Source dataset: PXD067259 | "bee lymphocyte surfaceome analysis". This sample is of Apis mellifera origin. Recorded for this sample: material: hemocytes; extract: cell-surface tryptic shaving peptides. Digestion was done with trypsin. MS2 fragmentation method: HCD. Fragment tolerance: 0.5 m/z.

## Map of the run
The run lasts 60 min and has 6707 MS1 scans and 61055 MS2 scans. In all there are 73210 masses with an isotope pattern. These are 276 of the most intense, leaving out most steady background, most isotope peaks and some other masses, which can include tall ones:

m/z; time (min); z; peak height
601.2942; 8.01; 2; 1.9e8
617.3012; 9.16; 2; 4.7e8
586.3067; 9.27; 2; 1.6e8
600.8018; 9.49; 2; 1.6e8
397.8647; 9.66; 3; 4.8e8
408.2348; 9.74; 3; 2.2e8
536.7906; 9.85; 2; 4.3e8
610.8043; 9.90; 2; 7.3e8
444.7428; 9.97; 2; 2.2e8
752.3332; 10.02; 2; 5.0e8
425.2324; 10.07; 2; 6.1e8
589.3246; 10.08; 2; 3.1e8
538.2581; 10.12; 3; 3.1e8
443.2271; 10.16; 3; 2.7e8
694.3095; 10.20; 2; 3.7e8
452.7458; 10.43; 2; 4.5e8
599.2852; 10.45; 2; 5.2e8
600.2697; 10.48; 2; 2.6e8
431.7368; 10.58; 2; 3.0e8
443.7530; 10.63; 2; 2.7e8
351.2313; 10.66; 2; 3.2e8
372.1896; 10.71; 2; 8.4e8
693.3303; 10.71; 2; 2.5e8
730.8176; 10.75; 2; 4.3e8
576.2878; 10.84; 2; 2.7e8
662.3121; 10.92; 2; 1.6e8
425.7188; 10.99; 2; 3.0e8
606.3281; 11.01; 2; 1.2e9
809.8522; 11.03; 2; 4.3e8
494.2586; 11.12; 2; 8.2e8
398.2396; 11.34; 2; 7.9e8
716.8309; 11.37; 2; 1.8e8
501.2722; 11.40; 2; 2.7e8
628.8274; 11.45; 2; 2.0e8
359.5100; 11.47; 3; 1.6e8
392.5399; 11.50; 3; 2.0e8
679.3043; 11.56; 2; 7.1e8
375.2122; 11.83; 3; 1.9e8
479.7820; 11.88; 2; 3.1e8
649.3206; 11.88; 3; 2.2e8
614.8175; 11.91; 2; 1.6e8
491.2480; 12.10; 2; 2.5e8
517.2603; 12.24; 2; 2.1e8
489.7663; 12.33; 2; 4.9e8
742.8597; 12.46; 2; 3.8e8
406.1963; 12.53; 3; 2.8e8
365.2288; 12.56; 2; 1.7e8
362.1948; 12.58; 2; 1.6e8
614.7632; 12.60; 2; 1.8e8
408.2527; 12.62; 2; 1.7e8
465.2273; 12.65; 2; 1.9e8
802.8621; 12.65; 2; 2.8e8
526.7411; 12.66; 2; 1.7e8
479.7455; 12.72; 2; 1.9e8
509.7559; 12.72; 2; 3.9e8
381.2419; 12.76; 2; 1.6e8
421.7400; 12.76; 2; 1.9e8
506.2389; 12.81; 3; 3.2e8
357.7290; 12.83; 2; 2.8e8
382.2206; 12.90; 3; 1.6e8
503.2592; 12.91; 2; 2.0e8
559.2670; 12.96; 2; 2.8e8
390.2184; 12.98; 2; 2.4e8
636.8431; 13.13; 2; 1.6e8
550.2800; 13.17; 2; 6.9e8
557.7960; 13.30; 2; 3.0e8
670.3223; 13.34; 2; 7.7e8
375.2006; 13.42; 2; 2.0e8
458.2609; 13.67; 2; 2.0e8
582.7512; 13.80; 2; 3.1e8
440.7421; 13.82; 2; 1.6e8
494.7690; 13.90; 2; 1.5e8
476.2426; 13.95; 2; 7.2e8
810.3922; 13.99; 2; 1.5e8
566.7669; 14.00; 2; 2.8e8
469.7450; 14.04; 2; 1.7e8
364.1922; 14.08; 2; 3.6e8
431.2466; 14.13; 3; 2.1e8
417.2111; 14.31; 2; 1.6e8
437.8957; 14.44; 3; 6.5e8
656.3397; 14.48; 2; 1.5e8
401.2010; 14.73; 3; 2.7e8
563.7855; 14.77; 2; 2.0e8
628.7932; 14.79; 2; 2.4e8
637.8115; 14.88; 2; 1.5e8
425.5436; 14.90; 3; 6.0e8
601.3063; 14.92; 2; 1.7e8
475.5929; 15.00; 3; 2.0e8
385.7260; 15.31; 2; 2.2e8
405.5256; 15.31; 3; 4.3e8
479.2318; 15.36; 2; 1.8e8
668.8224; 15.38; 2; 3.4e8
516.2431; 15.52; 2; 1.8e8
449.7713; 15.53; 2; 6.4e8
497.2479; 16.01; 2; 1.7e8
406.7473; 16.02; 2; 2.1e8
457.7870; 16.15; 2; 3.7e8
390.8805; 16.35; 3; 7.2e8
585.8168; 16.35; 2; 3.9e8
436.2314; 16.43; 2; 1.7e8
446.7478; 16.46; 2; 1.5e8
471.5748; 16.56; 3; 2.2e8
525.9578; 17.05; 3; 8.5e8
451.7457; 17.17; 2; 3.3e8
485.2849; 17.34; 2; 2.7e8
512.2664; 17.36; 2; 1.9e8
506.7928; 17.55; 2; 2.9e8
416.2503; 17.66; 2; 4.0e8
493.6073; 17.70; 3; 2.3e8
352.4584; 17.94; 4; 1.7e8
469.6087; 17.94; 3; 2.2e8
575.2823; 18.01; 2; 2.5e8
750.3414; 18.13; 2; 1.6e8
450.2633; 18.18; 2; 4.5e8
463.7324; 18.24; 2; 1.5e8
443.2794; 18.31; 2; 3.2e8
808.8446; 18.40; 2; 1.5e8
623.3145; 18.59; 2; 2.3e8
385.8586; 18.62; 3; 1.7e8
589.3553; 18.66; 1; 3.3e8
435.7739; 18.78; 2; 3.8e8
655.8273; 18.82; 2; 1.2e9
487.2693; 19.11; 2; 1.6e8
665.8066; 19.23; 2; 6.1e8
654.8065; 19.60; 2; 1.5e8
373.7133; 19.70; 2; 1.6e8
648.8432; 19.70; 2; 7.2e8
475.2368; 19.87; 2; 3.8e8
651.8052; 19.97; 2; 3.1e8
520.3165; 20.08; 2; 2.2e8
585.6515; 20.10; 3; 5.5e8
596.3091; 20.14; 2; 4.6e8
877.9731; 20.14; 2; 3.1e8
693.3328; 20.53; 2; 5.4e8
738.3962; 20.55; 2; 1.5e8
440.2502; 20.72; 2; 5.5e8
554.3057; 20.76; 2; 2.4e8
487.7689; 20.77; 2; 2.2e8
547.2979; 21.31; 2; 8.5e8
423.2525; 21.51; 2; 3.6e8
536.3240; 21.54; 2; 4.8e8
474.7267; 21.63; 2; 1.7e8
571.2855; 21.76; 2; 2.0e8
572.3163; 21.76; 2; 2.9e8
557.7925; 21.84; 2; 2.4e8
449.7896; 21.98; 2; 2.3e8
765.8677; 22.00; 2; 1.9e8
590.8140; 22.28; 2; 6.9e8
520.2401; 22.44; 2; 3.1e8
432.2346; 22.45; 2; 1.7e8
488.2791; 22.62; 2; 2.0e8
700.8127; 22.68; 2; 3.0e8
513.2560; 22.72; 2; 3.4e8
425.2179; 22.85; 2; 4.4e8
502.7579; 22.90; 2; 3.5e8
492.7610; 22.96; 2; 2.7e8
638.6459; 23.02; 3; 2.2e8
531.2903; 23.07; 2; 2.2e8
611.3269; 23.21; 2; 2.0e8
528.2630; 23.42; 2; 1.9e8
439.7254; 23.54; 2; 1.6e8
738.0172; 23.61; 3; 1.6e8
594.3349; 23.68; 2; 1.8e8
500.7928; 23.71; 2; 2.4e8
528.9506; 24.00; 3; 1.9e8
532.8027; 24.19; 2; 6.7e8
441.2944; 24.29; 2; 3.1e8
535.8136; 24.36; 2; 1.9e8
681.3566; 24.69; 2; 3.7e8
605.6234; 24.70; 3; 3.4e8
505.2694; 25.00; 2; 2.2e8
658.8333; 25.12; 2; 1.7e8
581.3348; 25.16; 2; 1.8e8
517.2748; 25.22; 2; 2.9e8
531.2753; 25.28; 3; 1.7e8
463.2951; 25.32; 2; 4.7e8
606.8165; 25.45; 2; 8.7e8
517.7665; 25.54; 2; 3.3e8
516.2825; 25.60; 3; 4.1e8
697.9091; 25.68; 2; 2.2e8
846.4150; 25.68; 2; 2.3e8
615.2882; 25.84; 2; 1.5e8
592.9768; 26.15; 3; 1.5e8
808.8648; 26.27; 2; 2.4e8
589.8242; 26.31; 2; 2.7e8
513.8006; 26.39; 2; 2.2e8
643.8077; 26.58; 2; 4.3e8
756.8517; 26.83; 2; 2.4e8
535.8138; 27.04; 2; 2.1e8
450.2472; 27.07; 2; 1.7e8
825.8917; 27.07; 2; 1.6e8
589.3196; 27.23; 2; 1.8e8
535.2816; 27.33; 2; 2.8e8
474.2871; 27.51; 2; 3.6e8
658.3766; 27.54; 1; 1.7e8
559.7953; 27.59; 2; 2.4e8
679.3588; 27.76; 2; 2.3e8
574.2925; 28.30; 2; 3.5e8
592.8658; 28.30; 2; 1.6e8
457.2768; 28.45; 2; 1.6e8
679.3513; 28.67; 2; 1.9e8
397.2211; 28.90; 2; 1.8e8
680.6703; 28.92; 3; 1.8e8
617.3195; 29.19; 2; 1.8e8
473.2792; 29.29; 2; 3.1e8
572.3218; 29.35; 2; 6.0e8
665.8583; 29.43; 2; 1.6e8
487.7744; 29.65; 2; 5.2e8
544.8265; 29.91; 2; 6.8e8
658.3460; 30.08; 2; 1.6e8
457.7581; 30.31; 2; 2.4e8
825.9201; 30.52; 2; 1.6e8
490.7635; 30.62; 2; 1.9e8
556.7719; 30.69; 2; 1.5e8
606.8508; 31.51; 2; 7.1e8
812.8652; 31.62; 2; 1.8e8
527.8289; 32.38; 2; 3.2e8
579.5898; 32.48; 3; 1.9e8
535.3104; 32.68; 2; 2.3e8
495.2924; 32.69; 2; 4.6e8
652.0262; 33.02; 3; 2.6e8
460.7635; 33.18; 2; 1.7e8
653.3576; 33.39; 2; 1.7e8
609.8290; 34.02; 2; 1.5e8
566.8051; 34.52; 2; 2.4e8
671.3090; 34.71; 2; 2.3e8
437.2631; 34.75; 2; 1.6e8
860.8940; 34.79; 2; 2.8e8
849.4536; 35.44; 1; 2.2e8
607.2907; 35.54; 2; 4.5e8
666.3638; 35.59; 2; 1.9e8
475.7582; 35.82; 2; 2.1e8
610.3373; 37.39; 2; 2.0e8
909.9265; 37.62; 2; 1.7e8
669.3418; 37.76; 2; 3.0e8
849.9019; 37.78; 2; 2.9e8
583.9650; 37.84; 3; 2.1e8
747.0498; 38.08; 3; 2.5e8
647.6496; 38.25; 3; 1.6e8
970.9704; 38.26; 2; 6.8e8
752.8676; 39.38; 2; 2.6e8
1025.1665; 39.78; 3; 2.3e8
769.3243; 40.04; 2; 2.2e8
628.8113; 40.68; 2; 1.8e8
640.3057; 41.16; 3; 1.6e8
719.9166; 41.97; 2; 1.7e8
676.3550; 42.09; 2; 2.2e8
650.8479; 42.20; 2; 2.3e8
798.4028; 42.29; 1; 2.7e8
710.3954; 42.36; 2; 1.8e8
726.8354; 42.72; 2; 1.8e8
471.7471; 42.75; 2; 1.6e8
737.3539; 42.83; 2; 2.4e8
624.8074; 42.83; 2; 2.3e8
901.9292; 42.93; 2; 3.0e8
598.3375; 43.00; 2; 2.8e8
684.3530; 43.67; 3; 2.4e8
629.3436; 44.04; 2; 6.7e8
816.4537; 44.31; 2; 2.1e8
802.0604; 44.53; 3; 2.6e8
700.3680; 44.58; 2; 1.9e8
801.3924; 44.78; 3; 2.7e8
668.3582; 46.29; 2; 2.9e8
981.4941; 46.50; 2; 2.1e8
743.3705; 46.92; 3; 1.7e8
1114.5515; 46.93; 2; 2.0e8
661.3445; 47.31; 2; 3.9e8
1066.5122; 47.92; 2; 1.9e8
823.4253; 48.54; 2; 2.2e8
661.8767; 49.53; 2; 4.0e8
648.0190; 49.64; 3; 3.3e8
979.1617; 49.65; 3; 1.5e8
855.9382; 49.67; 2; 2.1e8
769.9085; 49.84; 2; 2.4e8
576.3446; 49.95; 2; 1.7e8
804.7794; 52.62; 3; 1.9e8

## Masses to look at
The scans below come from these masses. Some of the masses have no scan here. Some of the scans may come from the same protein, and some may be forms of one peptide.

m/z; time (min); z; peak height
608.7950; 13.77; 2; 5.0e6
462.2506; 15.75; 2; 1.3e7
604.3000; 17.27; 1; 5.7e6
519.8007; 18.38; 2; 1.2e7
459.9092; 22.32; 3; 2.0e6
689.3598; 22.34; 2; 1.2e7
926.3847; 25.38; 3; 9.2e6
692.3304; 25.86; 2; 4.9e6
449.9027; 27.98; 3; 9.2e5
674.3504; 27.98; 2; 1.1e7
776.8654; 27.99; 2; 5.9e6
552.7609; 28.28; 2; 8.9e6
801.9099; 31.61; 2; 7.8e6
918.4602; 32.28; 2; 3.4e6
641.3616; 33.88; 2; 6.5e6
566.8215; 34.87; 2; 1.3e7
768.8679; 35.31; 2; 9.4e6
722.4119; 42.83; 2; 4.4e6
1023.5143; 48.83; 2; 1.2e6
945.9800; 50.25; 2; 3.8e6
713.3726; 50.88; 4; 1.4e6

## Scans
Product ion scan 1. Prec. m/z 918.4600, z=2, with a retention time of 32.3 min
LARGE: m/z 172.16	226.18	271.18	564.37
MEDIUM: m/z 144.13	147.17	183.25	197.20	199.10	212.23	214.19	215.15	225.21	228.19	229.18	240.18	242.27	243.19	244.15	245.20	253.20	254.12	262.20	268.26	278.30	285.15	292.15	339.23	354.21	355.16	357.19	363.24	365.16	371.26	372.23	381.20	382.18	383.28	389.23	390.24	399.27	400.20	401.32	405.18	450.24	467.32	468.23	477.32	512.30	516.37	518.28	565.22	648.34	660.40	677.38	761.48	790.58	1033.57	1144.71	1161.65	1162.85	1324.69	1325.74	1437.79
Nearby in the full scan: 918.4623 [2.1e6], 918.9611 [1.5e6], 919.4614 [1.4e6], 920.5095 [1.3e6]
Peptide call: NGVQLYQQDLLSNTDK (almost certain)
Marked peaks: 144.13 = a2 | 147.17 = y1 | 172.16 = b2 | 253.20 = b3-H2O | 254.12 = b3-NH3 | 262.20 = y2 | 271.18 = b3 | 363.24 = y3 | 371.26 = a4 | 381.20 = b4-H2O | 382.18 = b4-NH3 | 399.27 = b4 | 477.32 = y4 | 512.30 = b5 | 564.37 = y5 | 565.22 = y5 isotope | 660.40 = y6-NH3 | 677.38 = y6 | 790.58 = y7 | 1033.57 = y9 | 1161.65 = y10 | 1324.69 = y11 | 1325.74 = y11 isotope | 1437.79 = y12

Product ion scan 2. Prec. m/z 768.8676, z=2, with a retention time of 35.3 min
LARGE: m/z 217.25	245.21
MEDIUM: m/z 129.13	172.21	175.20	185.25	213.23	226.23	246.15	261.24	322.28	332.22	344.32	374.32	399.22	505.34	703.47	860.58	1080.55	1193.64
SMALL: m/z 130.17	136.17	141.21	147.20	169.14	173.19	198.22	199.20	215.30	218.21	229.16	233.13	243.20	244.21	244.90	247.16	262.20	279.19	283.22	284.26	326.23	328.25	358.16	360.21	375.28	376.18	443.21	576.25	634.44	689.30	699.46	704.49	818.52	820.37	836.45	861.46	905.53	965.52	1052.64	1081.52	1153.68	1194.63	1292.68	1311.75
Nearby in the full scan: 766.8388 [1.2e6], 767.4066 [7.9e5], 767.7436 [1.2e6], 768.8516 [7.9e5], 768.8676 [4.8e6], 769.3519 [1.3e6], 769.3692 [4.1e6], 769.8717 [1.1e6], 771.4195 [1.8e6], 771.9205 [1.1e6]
Peptide call: MLVLDESDEMLNK (almost certain)
Marked peaks: 129.13 = y1-H2O | 147.20 = y1 | 217.25 = a2 | 243.20 = y2-H2O | 244.21 = y2-NH3 | 245.21 = b2 | 261.24 = y2 | 326.23 = b3-H2O | 344.32 = b3 | 374.32 = y3 | 505.34 = y4 | 634.44 = y5 | 703.47 = y12(2+) | 818.52 = y7-H2O | 836.45 = y7 | 965.52 = y8 | 1080.55 = y9 | 1081.52 = y9 isotope | 1193.64 = y10 | 1194.63 = y10 isotope | 1292.68 = y11

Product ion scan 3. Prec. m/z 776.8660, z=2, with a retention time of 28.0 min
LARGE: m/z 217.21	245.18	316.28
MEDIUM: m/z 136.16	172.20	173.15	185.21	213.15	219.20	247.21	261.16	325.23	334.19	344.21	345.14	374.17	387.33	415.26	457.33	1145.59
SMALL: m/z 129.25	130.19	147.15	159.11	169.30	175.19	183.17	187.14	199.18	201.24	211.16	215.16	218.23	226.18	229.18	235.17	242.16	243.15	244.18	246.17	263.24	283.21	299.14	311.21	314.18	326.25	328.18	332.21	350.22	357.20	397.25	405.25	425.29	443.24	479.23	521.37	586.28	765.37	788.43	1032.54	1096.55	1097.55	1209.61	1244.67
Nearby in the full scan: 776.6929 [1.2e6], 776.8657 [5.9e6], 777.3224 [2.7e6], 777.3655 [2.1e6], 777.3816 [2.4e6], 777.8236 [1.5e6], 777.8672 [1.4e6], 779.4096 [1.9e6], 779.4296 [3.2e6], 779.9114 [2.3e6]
Compared with scan 2, the neutral mass is about 16.00 Da heavier. Recurring here: scan 2's b2, b3, y1 and y2. Shifted by that mass: scan 2's y4 to 521.37, y9 to 1096.55, y10 to 1209.61.
Peptide call: MLVLDESDEM(ox)LNK (almost certain)
Marked peaks: 147.15 = y1 | 217.21 = a2 | 245.18 = b2 | 261.16 = y2 | 316.28 = a3 | 344.21 = b3 | 357.20 = y3-NH3 | 374.17 = y3 or y6-H2O(2+) | 457.33 = b4 | 521.37 = y4 | 765.37 = y6 | 788.43 = b7 | 1032.54 = b9 | 1096.55 = y9 | 1097.55 = y9 isotope | 1209.61 = y10

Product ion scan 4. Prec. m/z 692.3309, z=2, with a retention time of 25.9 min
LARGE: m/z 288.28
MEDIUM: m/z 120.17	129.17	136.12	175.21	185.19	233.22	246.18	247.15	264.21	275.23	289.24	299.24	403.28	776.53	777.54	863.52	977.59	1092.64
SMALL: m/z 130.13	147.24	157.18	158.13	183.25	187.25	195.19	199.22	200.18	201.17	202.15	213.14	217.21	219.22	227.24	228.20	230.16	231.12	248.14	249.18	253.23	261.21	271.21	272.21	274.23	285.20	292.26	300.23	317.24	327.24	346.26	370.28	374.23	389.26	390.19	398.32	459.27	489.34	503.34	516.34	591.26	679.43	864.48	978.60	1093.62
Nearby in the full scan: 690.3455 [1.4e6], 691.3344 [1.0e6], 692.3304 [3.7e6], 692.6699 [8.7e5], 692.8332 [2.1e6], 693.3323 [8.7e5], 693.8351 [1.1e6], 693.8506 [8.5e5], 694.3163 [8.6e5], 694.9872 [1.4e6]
Peptide call: QYDNSPYLDIR (almost certain)
Marked peaks: 136.12 = imm(Y) | 157.18 = y1-H2O | 175.21 = y1 | 264.21 = a2 | 271.21 = y2-NH3 | 274.23 = b2-H2O | 275.23 = b2-NH3 | 288.28 = y2 | 292.26 = b2 | 389.26 = b3-H2O | 403.28 = y3 | 489.34 = y8(2+) | 503.34 = b4-H2O | 516.34 = y4 | 591.26 = b5-NH3 | 679.43 = y5 | 776.53 = y6 | 777.54 = y6 isotope | 863.52 = y7 | 864.48 = y7 isotope | 977.59 = y8 | 978.60 = y8 isotope | 1092.64 = y9 | 1093.62 = y9 isotope

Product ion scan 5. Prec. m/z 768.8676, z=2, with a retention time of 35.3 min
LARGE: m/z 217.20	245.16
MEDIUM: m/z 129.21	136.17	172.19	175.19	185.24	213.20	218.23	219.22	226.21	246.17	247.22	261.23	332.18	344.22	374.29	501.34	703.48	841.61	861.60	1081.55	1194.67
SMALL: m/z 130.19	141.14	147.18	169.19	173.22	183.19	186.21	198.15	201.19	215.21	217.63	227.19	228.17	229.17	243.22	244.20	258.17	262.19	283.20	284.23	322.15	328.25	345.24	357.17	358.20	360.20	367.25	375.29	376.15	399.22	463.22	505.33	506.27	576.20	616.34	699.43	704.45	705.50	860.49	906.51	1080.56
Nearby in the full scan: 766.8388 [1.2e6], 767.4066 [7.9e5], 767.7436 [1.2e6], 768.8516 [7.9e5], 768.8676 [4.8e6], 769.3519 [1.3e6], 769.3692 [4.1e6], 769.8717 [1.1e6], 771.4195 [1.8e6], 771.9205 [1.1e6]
Same precursor as scan 2 and at about the same time. Shared peaks include that scan's b2, b3, y1, y2, y3, y4, y9 and y12(2+).
Peptide call: MLVLDESDEMLNK (almost certain)
Marked peaks: 129.21 = y1-H2O | 147.18 = y1 | 217.20 = a2 | 243.22 = y2-H2O | 244.20 = y2-NH3 | 245.16 = b2 | 261.23 = y2 | 344.22 = b3 | 357.17 = y3-NH3 | 374.29 = y3 | 505.33 = y4 | 616.34 = y5-H2O | 703.48 = y12(2+) | 1080.56 = y9

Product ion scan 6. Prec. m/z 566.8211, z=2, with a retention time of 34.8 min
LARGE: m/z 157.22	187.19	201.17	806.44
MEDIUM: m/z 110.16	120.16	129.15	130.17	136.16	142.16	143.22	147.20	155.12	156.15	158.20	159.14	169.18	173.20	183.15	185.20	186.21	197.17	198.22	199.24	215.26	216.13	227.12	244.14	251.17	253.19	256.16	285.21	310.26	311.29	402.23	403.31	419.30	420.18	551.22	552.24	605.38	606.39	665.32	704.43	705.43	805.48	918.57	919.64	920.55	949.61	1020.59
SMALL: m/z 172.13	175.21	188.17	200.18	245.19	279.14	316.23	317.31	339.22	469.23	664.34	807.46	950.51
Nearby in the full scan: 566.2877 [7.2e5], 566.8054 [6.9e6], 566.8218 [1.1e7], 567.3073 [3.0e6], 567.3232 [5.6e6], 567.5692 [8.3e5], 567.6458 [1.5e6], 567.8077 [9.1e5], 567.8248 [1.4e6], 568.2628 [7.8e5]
Peptide call: ITLTVGEPFR (highly likely)
Marked peaks: 120.16 = imm(F) | 157.22 = y1-H2O | 175.21 = y1 | 187.19 = a2 | 197.17 = b2-H2O | 215.26 = b2 | 310.26 = b3-H2O | 402.23 = y3-NH3 | 419.30 = y3 | 605.38 = y5 | 704.43 = y6 | 805.48 = y7 | 918.57 = y8

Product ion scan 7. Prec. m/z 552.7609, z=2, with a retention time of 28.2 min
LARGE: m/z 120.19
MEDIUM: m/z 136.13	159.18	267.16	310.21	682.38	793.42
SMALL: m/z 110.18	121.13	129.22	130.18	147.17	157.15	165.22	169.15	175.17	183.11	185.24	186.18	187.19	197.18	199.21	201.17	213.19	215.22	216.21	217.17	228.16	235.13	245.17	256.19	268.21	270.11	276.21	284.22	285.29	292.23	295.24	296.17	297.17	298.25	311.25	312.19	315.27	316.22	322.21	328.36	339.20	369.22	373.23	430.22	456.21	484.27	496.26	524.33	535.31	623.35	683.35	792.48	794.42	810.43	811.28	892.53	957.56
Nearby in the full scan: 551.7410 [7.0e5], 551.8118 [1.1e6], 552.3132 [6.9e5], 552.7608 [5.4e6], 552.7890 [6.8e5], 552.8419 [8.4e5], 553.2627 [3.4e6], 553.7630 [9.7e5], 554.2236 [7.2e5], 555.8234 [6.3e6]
Peptide call: FFQGEWYK (almost certain)
Marked peaks: 129.22 = y1-H2O | 136.13 = imm(Y) | 147.17 = y1 | 159.18 = imm(W) | 267.16 = a2 | 292.23 = y2-H2O | 295.24 = b2 | 310.21 = y2 | 496.26 = y3 | 682.38 = y5 | 683.35 = y5 isotope | 792.48 = y6-H2O | 793.42 = y6-NH3 | 794.42 = y6-NH3 isotope | 810.43 = y6 | 811.28 = y6 isotope | 957.56 = y7

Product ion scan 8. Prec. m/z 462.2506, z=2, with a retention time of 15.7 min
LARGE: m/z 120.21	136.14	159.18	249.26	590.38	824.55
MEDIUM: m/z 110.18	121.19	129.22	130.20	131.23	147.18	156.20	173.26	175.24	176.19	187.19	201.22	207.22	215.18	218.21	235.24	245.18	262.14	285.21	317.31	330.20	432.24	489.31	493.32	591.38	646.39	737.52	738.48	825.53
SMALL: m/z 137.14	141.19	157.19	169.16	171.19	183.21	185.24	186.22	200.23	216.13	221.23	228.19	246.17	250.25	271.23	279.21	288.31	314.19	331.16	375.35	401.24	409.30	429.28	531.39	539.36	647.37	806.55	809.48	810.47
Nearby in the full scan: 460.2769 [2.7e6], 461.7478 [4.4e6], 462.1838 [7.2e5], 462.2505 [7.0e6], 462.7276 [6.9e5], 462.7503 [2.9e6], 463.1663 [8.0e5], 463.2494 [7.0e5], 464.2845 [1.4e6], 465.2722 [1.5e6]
Peptide call: VSFTNSIR (almost certain)
Marked peaks: 120.21 = imm(F) | 159.18 = a2 | 169.16 = b2-H2O | 175.24 = y1 | 187.19 = b2 | 271.23 = y2-NH3 | 288.31 = y2 | 375.35 = y3 | 489.31 = y4 | 531.39 = b5-H2O | 590.38 = y5 | 591.38 = y5 isotope | 737.52 = y6 | 738.48 = y6 isotope | 806.55 = y7-H2O | 824.55 = y7 | 825.53 = y7 isotope

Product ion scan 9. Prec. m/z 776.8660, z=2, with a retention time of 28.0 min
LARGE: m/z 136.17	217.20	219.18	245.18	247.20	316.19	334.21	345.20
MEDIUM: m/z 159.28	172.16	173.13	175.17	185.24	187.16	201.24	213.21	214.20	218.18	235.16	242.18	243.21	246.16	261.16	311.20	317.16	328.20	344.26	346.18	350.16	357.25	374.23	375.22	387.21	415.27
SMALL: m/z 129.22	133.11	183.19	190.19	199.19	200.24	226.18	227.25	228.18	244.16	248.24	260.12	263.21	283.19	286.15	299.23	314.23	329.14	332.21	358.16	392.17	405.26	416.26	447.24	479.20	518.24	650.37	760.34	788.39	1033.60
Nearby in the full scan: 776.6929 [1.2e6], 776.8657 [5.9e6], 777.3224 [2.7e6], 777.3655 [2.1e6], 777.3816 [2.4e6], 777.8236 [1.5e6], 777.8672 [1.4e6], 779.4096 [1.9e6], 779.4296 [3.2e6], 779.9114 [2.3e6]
The same precursor as scan 3 and at about the same time. Shared peaks include scan 3's b2, b3, b7 and y2.
Peptide call: MLVLDESDEM(ox)LNK (almost certain)
Marked peaks: 129.22 = y1-H2O | 217.20 = a2 | 227.25 = b2-H2O | 245.18 = b2 | 261.16 = y2 | 316.19 = a3 | 344.26 = b3 | 357.25 = y3-NH3 | 374.23 = y3 | 375.22 = y3 isotope | 650.37 = y5 | 788.39 = b7

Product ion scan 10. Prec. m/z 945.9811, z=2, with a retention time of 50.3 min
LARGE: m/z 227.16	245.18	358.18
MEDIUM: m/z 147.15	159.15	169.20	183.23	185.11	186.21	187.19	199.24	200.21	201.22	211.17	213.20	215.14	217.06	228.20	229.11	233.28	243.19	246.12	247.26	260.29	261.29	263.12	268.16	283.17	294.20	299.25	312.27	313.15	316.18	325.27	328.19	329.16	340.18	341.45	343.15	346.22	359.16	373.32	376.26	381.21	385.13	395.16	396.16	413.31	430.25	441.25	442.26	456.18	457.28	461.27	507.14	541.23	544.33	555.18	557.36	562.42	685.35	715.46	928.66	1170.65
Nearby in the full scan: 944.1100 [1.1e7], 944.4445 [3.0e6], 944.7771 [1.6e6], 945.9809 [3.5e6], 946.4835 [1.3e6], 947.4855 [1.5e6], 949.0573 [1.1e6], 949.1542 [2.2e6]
Peptide call: EDIMMTLENVDNILIK (almost certain)
Marked peaks: 147.15 = y1 | 217.06 = a2 | 227.16 = b2-H2O | 243.19 = y2-NH3 | 245.18 = b2 | 260.29 = y2 | 340.18 = b3-H2O | 358.18 = b3 | 373.32 = y3 | 461.27 = a4 | 715.46 = y6 | 928.66 = y8 | 1170.65 = y10

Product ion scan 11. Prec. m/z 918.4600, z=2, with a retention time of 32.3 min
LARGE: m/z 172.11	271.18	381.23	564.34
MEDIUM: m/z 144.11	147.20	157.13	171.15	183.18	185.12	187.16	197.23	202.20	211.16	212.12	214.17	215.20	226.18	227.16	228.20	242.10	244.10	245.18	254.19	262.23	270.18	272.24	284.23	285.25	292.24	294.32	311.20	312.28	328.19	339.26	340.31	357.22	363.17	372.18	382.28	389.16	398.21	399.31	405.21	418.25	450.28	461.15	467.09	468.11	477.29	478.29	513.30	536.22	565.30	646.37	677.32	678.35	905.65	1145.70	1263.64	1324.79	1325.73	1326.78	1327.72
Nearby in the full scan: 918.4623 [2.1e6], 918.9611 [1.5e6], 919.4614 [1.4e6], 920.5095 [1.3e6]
Same precursor as scan 1 and at about the same time. Recurring here: scan 1's b4, y1, y2, y3, y4, y5, y6 and y11.
Peptide call: NGVQLYQQDLLSNTDK (almost certain)
Marked peaks: 144.11 = a2 | 147.20 = y1 | 172.11 = b2 | 254.19 = b3-NH3 | 262.23 = y2 | 271.18 = b3 | 363.17 = y3 | 381.23 = b4-H2O | 399.31 = b4 | 477.29 = y4 | 564.34 = y5 | 565.30 = y5 isotope | 677.32 = y6 | 905.65 = y8 | 1324.79 = y11

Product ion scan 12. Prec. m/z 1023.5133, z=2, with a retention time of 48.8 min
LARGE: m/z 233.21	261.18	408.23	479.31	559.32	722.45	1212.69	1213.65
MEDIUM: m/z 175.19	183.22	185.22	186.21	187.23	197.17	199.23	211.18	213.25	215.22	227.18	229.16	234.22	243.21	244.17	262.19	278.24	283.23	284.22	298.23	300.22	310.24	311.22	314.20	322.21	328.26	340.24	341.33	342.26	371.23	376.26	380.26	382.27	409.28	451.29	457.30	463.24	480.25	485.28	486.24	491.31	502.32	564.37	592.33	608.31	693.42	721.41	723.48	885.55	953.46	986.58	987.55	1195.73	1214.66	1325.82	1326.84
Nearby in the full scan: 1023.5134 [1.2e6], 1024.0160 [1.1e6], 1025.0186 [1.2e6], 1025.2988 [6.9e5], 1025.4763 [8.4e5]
Peptide call: ELPYFALPETYYGNQLK (almost certain)
Marked peaks: 215.22 = a2 | 243.21 = b2 | 322.21 = b3-H2O | 340.24 = b3 | 485.28 = b4-H2O or y4-NH3 | 502.32 = y4 | 559.32 = y5 | 693.42 = a6 | 721.41 = b6 | 722.45 = y6 | 723.48 = y6 isotope | 885.55 = y7 | 986.58 = y8 | 1212.69 = y10 | 1213.65 = y10 isotope | 1325.82 = y11

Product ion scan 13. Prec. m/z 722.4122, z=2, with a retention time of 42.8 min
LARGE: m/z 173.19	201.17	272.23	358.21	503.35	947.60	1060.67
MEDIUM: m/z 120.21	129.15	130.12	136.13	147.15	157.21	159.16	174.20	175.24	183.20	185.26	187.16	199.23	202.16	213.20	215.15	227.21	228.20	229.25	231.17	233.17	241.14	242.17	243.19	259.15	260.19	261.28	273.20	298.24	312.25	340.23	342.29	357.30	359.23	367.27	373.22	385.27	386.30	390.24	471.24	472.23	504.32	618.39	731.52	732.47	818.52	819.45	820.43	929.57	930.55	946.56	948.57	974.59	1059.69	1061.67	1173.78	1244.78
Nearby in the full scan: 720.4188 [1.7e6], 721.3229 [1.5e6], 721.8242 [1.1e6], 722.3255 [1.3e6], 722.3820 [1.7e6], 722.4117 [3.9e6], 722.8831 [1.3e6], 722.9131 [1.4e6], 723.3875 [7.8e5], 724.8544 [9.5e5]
Peptide call: SIAILQSLDTQVR (almost certain)
Marked peaks: 157.21 = y1-H2O | 173.19 = a2 | 175.24 = y1 | 183.20 = b2-H2O | 201.17 = b2 | 272.23 = b3 | 357.30 = a4 | 367.27 = b4-H2O | 385.27 = b4 | 503.35 = y4 | 618.39 = y5 | 731.52 = y6 | 818.52 = y7 | 929.57 = y8-NH3 | 946.56 = y8 | 1059.69 = y9

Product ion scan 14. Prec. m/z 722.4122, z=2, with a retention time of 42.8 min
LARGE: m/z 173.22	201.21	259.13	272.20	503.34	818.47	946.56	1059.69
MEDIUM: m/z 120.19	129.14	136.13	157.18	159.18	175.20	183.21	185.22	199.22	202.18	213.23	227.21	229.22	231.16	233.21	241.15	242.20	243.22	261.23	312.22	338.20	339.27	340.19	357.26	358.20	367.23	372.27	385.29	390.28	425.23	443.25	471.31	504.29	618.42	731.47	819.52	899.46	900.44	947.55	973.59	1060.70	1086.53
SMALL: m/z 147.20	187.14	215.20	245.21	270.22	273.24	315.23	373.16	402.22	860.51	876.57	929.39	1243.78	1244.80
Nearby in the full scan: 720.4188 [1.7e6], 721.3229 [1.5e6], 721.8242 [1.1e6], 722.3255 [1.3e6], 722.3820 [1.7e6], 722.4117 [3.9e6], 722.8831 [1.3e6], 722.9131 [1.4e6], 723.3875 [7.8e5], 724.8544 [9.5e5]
The same precursor as scan 13 and at about the same time. Shared peaks include scan 13's b4, y1, y4, y5, y6, y7, y8 and y9.
Peptide call: SIAILQSLDTQVR (almost certain)
Marked peaks: 157.18 = y1-H2O | 173.22 = a2 | 175.20 = y1 | 183.21 = b2-H2O | 201.21 = b2 | 272.20 = b3 | 357.26 = a4 | 367.23 = b4-H2O | 385.29 = b4 | 402.22 = y3 | 503.34 = y4 | 504.29 = y4 isotope | 618.42 = y5 | 731.47 = y6 | 818.47 = y7 | 819.52 = y7 isotope | 946.56 = y8 | 947.55 = y8 isotope | 1059.69 = y9 | 1060.70 = y9 isotope | 1243.78 = y11

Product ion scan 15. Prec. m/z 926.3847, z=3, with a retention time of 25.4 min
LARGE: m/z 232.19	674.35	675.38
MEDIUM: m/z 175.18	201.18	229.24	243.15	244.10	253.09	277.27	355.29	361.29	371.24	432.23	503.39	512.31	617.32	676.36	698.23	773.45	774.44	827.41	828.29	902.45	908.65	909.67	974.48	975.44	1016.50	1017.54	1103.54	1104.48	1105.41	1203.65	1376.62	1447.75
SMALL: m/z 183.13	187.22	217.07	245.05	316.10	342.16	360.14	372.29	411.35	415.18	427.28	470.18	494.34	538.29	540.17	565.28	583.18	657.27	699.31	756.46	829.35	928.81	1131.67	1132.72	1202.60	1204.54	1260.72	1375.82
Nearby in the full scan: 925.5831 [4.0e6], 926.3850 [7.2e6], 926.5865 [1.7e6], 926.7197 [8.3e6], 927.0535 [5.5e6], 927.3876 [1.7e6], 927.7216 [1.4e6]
Peptide call: SAHDTADEFEVEADEDNEVGNAAEGR (almost certain)
Marked peaks: 175.18 = y1 | 232.19 = y2 | 361.29 = y3 | 411.35 = b4 | 432.23 = y4 | 494.34 = b5-H2O | 503.39 = y5 | 512.31 = b5 | 565.28 = b6-H2O | 583.18 = b6 | 617.32 = y6 | 674.35 = y7 | 675.38 = y7 isotope | 698.23 = b7 | 699.31 = b7 isotope | 756.46 = y8-NH3 | 773.45 = y8 | 774.44 = y8 isotope | 827.41 = b8 | 828.29 = b8 isotope | 902.45 = y9 | 974.48 = b9 | 975.44 = b9 isotope | 1016.50 = y10 | 1103.54 = b10 | 1131.67 = y11 | 1202.60 = b11 | 1260.72 = y12 | 1375.82 = y13

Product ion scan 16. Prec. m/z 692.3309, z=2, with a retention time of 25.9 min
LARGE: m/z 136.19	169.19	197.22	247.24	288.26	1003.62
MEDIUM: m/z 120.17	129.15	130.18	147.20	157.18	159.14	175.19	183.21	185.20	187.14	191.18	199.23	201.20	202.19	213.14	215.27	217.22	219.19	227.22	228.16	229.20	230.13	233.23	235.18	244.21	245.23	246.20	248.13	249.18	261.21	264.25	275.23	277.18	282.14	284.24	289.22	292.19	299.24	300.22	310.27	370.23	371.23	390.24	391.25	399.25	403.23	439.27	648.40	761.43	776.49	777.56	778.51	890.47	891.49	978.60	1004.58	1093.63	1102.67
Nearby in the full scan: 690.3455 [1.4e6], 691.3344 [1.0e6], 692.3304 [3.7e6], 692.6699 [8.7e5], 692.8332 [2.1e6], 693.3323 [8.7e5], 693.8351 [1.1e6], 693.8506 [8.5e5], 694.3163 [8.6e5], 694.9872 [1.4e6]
The same precursor as scan 4 and at about the same time. Shared peaks include that scan's b2, y1, y2, y3 and y6.
Peptide call: QYDNSPYLDIR (almost certain)
Marked peaks: 136.19 = imm(Y) | 157.18 = y1-H2O | 175.19 = y1 | 264.25 = a2 | 275.23 = b2-NH3 | 288.26 = y2 | 292.19 = b2 | 390.24 = b3-NH3 | 403.23 = y3 | 776.49 = y6

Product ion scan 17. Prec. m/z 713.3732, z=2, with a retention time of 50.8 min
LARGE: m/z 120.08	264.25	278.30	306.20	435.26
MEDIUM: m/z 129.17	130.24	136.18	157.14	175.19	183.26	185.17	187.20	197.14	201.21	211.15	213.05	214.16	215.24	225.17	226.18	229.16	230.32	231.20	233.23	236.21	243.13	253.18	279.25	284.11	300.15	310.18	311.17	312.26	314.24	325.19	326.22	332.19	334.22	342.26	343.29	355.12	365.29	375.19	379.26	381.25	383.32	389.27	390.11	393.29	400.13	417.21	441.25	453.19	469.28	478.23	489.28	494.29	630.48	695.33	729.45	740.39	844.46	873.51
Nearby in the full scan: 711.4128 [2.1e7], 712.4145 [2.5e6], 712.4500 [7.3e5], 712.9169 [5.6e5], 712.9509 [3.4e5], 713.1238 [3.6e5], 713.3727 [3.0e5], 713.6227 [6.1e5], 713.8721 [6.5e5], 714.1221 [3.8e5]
Peptide call: not identified

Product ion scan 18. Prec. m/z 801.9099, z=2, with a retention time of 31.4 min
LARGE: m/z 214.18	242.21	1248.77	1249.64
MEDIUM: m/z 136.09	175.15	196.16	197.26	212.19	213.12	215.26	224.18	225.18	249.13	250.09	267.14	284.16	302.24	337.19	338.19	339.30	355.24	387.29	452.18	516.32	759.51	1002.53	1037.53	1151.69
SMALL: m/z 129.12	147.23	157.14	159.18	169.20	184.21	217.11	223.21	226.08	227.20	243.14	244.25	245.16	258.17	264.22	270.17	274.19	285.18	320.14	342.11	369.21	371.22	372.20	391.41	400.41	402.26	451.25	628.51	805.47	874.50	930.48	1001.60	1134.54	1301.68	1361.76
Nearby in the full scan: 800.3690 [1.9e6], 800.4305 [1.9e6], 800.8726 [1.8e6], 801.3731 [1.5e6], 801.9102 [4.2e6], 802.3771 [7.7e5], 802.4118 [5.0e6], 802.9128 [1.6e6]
Peptide call: QLIPNYDNEEIVR (almost certain)
Marked peaks: 136.09 = imm(Y) | 157.14 = y1-H2O | 175.15 = y1 | 214.18 = a2 | 224.18 = b2-H2O | 242.21 = b2 | 274.19 = y2 | 337.19 = b3-H2O | 338.19 = b3-NH3 | 355.24 = b3 | 369.21 = y3-H2O | 371.22 = y6-H2O(2+) | 387.29 = y3 | 452.18 = b4 | 516.32 = y4 | 628.51 = y5-NH3 | 759.51 = y6 | 874.50 = y7 | 930.48 = a8 | 1037.53 = y8 | 1134.54 = y9-NH3 | 1151.69 = y9 | 1248.77 = y10 | 1249.64 = y10 isotope | 1301.68 = a11 | 1361.76 = y11

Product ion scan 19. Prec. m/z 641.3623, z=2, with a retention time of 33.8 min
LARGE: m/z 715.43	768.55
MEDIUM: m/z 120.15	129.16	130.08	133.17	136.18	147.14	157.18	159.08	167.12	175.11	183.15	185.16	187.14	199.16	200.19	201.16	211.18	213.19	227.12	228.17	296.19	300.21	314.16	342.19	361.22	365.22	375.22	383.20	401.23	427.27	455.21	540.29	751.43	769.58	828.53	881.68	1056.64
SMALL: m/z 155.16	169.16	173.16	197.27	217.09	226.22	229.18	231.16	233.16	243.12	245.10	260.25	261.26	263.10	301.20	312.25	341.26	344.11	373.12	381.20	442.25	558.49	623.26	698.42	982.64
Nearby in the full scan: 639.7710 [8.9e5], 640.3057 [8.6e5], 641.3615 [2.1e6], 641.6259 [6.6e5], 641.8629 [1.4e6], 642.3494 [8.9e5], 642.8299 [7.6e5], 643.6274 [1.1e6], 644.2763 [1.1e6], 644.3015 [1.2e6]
Peptide call: SPDTLPIVNGIR (almost certain)
Marked peaks: 157.18 = a2 or y1-H2O | 167.12 = b2-H2O | 175.11 = y1 | 185.16 = b2 | 300.21 = b3 | 383.20 = b4-H2O | 401.23 = b4 | 442.25 = y4-NH3 | 540.29 = y5-H2O or y10-H2O(2+) | 558.49 = y5 | 768.55 = y7 | 769.58 = y7 isotope | 881.68 = y8 | 982.64 = y9

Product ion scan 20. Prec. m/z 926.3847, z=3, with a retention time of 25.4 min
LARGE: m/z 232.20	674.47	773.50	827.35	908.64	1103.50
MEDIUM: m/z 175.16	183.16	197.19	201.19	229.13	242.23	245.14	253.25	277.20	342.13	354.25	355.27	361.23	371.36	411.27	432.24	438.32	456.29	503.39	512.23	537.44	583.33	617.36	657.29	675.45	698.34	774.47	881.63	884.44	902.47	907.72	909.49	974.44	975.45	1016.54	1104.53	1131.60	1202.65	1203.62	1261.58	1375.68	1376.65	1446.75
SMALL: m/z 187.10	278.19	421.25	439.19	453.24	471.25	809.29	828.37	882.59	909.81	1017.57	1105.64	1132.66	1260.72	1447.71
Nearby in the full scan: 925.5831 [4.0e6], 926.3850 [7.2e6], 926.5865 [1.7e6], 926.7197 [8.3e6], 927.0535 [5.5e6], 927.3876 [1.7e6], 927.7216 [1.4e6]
Same precursor as scan 15 and at about the same time. The peaks in common include that scan's y6, y7, y8, y9, y10, y11, y12 and y13.
Peptide call: SAHDTADEFEVEADEDNEVGNAAEGR (almost certain)
Marked peaks: 175.16 = y1 | 232.20 = y2 | 361.23 = y3 | 411.27 = b4 | 432.24 = y4 | 503.39 = y5 | 512.23 = b5 | 583.33 = b6 | 617.36 = y6 | 674.47 = y7 | 675.45 = y7 isotope | 698.34 = b7 | 773.50 = y8 | 774.47 = y8 isotope | 809.29 = b8-H2O | 827.35 = b8 | 828.37 = b8 isotope | 881.63 = b16(2+) | 884.44 = y9-H2O | 902.47 = y9 | 974.44 = b9 | 975.45 = b9 isotope | 1016.54 = y10 | 1017.57 = y10 isotope | 1103.50 = b10 | 1104.53 = b10 isotope | 1131.60 = y11 | 1132.66 = y11 isotope | 1202.65 = b11 | 1260.72 = y12 | 1375.68 = y13 | 1376.65 = y13 isotope | 1446.75 = y14 | 1447.71 = y14 isotope

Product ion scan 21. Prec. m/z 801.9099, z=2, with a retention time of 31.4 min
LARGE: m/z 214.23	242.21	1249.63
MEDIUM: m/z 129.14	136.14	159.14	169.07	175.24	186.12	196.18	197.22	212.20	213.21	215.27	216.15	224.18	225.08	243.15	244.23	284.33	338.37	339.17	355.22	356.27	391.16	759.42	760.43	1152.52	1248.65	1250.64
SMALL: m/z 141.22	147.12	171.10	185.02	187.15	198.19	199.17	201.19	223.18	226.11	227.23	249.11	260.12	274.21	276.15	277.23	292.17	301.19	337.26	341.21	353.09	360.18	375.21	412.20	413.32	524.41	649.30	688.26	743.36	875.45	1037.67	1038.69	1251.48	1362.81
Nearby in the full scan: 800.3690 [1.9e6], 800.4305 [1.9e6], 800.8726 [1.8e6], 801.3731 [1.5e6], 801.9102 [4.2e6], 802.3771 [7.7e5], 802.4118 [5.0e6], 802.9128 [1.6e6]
Same precursor as scan 18 and at about the same time. The peaks in common include that scan's b2, b3, y1, y2, y6, y8 and y10.
Peptide call: QLIPNYDNEEIVR (almost certain)
Marked peaks: 136.14 = imm(Y) | 175.24 = y1 | 214.23 = a2 | 224.18 = b2-H2O | 242.21 = b2 | 274.21 = y2 | 337.26 = b3-H2O | 338.37 = b3-NH3 | 355.22 = b3 | 759.42 = y6 | 1037.67 = y8 | 1038.69 = y8 isotope | 1248.65 = y10

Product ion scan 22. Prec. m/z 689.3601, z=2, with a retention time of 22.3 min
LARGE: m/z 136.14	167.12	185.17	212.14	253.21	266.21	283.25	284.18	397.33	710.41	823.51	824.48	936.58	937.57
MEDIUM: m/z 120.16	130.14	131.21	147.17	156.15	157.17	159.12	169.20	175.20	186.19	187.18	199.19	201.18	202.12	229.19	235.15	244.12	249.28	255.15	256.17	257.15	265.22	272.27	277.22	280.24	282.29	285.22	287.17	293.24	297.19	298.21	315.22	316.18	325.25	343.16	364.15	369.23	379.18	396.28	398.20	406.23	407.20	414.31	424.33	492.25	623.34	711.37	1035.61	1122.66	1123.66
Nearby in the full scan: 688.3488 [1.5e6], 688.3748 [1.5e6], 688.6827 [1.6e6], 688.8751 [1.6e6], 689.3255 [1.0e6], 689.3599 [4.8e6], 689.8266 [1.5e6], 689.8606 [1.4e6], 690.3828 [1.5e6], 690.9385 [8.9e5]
Peptide call: SAPSVILSGNNYR (almost certain)
Marked peaks: 131.21 = a2 | 136.14 = imm(Y) | 157.17 = y1-H2O | 159.12 = b2 | 175.20 = y1 | 256.17 = b3 | 315.22 = a4 | 325.25 = b4-H2O | 343.16 = b4 | 414.31 = a5 | 424.33 = b5-H2O | 623.34 = y5 | 710.41 = y6 | 711.37 = y6 isotope | 823.51 = y7 | 824.48 = y7 isotope | 936.58 = y8 | 937.57 = y8 isotope | 1035.61 = y9 | 1122.66 = y10

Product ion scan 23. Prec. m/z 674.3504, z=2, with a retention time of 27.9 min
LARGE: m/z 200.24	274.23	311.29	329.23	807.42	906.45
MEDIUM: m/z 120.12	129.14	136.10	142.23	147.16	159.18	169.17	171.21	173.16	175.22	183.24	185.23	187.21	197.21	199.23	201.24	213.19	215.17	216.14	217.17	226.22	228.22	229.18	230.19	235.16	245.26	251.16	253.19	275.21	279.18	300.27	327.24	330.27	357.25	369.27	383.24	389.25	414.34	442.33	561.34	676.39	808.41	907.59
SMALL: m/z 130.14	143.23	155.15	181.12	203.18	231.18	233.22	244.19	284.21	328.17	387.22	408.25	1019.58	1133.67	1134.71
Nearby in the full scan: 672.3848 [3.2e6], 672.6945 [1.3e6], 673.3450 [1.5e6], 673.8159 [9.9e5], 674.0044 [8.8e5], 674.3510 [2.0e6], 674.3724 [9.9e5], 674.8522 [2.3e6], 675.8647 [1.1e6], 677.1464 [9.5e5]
Peptide call: ITNIVMDTADVR (almost certain)
Marked peaks: 175.22 = y1 | 187.21 = a2 | 197.21 = b2-H2O | 215.17 = b2 | 274.23 = y2 | 311.29 = b3-H2O | 329.23 = b3 | 389.25 = y3 | 414.34 = a4 | 442.33 = b4 | 561.34 = y5 | 676.39 = y6 | 807.42 = y7 | 808.41 = y7 isotope | 906.45 = y8 | 907.59 = y8 isotope | 1019.58 = y9 | 1133.67 = y10

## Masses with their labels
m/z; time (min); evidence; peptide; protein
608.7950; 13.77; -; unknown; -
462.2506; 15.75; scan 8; VSFTNSIR; Basement membrane-specific heparan sulfate proteoglycan core protein isoform X32 (A0A7M7MMJ1)
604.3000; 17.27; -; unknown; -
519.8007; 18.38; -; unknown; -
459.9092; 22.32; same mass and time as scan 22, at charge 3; SAPSVILSGNNYR; Basement membrane-specific heparan sulfate proteoglycan core protein isoform X32 (A0A7M7MMJ1)
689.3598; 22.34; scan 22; SAPSVILSGNNYR; Basement membrane-specific heparan sulfate proteoglycan core protein isoform X32 (A0A7M7MMJ1)
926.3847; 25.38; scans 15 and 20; SAHDTADEFEVEADEDNEVGNAAEGR; Basement membrane-specific heparan sulfate proteoglycan core protein isoform X32 (A0A7M7MMJ1)
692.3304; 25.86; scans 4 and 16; QYDNSPYLDIR; Basement membrane-specific heparan sulfate proteoglycan core protein isoform X32 (A0A7M7MMJ1)
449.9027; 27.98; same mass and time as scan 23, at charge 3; ITNIVMDTADVR; Basement membrane-specific heparan sulfate proteoglycan core protein isoform X32 (A0A7M7MMJ1)
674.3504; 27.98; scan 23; ITNIVMDTADVR; Basement membrane-specific heparan sulfate proteoglycan core protein isoform X32 (A0A7M7MMJ1)
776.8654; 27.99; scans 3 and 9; MLVLDESDEM(ox)LNK; RNA helicase (A0A7M7R488)
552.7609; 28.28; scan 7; FFQGEWYK; Basement membrane-specific heparan sulfate proteoglycan core protein isoform X32 (A0A7M7MMJ1)
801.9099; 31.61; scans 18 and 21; QLIPNYDNEEIVR; Basement membrane-specific heparan sulfate proteoglycan core protein isoform X32 (A0A7M7MMJ1)
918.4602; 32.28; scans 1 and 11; NGVQLYQQDLLSNTDK; Basement membrane-specific heparan sulfate proteoglycan core protein isoform X32 (A0A7M7MMJ1)
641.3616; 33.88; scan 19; SPDTLPIVNGIR; Basement membrane-specific heparan sulfate proteoglycan core protein isoform X32 (A0A7M7MMJ1)
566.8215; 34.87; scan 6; ITLTVGEPFR; Basement membrane-specific heparan sulfate proteoglycan core protein isoform X32 (A0A7M7MMJ1)
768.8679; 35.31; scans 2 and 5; MLVLDESDEMLNK; RNA helicase (A0A7M7R488)
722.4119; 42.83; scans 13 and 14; SIAILQSLDTQVR; RNA helicase (A0A7M7R488)
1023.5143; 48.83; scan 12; ELPYFALPETYYGNQLK; Basement membrane-specific heparan sulfate proteoglycan core protein isoform X32 (A0A7M7MMJ1)
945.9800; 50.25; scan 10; EDIMMTLENVDNILIK; Basement membrane-specific heparan sulfate proteoglycan core protein isoform X32 (A0A7M7MMJ1)
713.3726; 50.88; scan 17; unknown; -

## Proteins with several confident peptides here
- Scans 1, 4, 6, 7, 8, 10, 11, 12, 15, 16, 18, 19, 20, 21, 22 and 23: 12 peptides of Basement membrane-specific heparan sulfate proteoglycan core protein isoform X32 (LOC409722, A0A7M7MMJ1). These scans cover residues 107-132, 176-185, 1236-1268, 1288-1300, 1307-1327, 1339-1354, 1356-1378, 1575-1582 and 1591-1602 of its 4164 residues.
- Scans 2, 3, 5, 9, 13 and 14: 2 peptides of RNA helicase (409866, A0A7M7R488). These scans cover residues 85-97 and 175-187 of its 403 residues.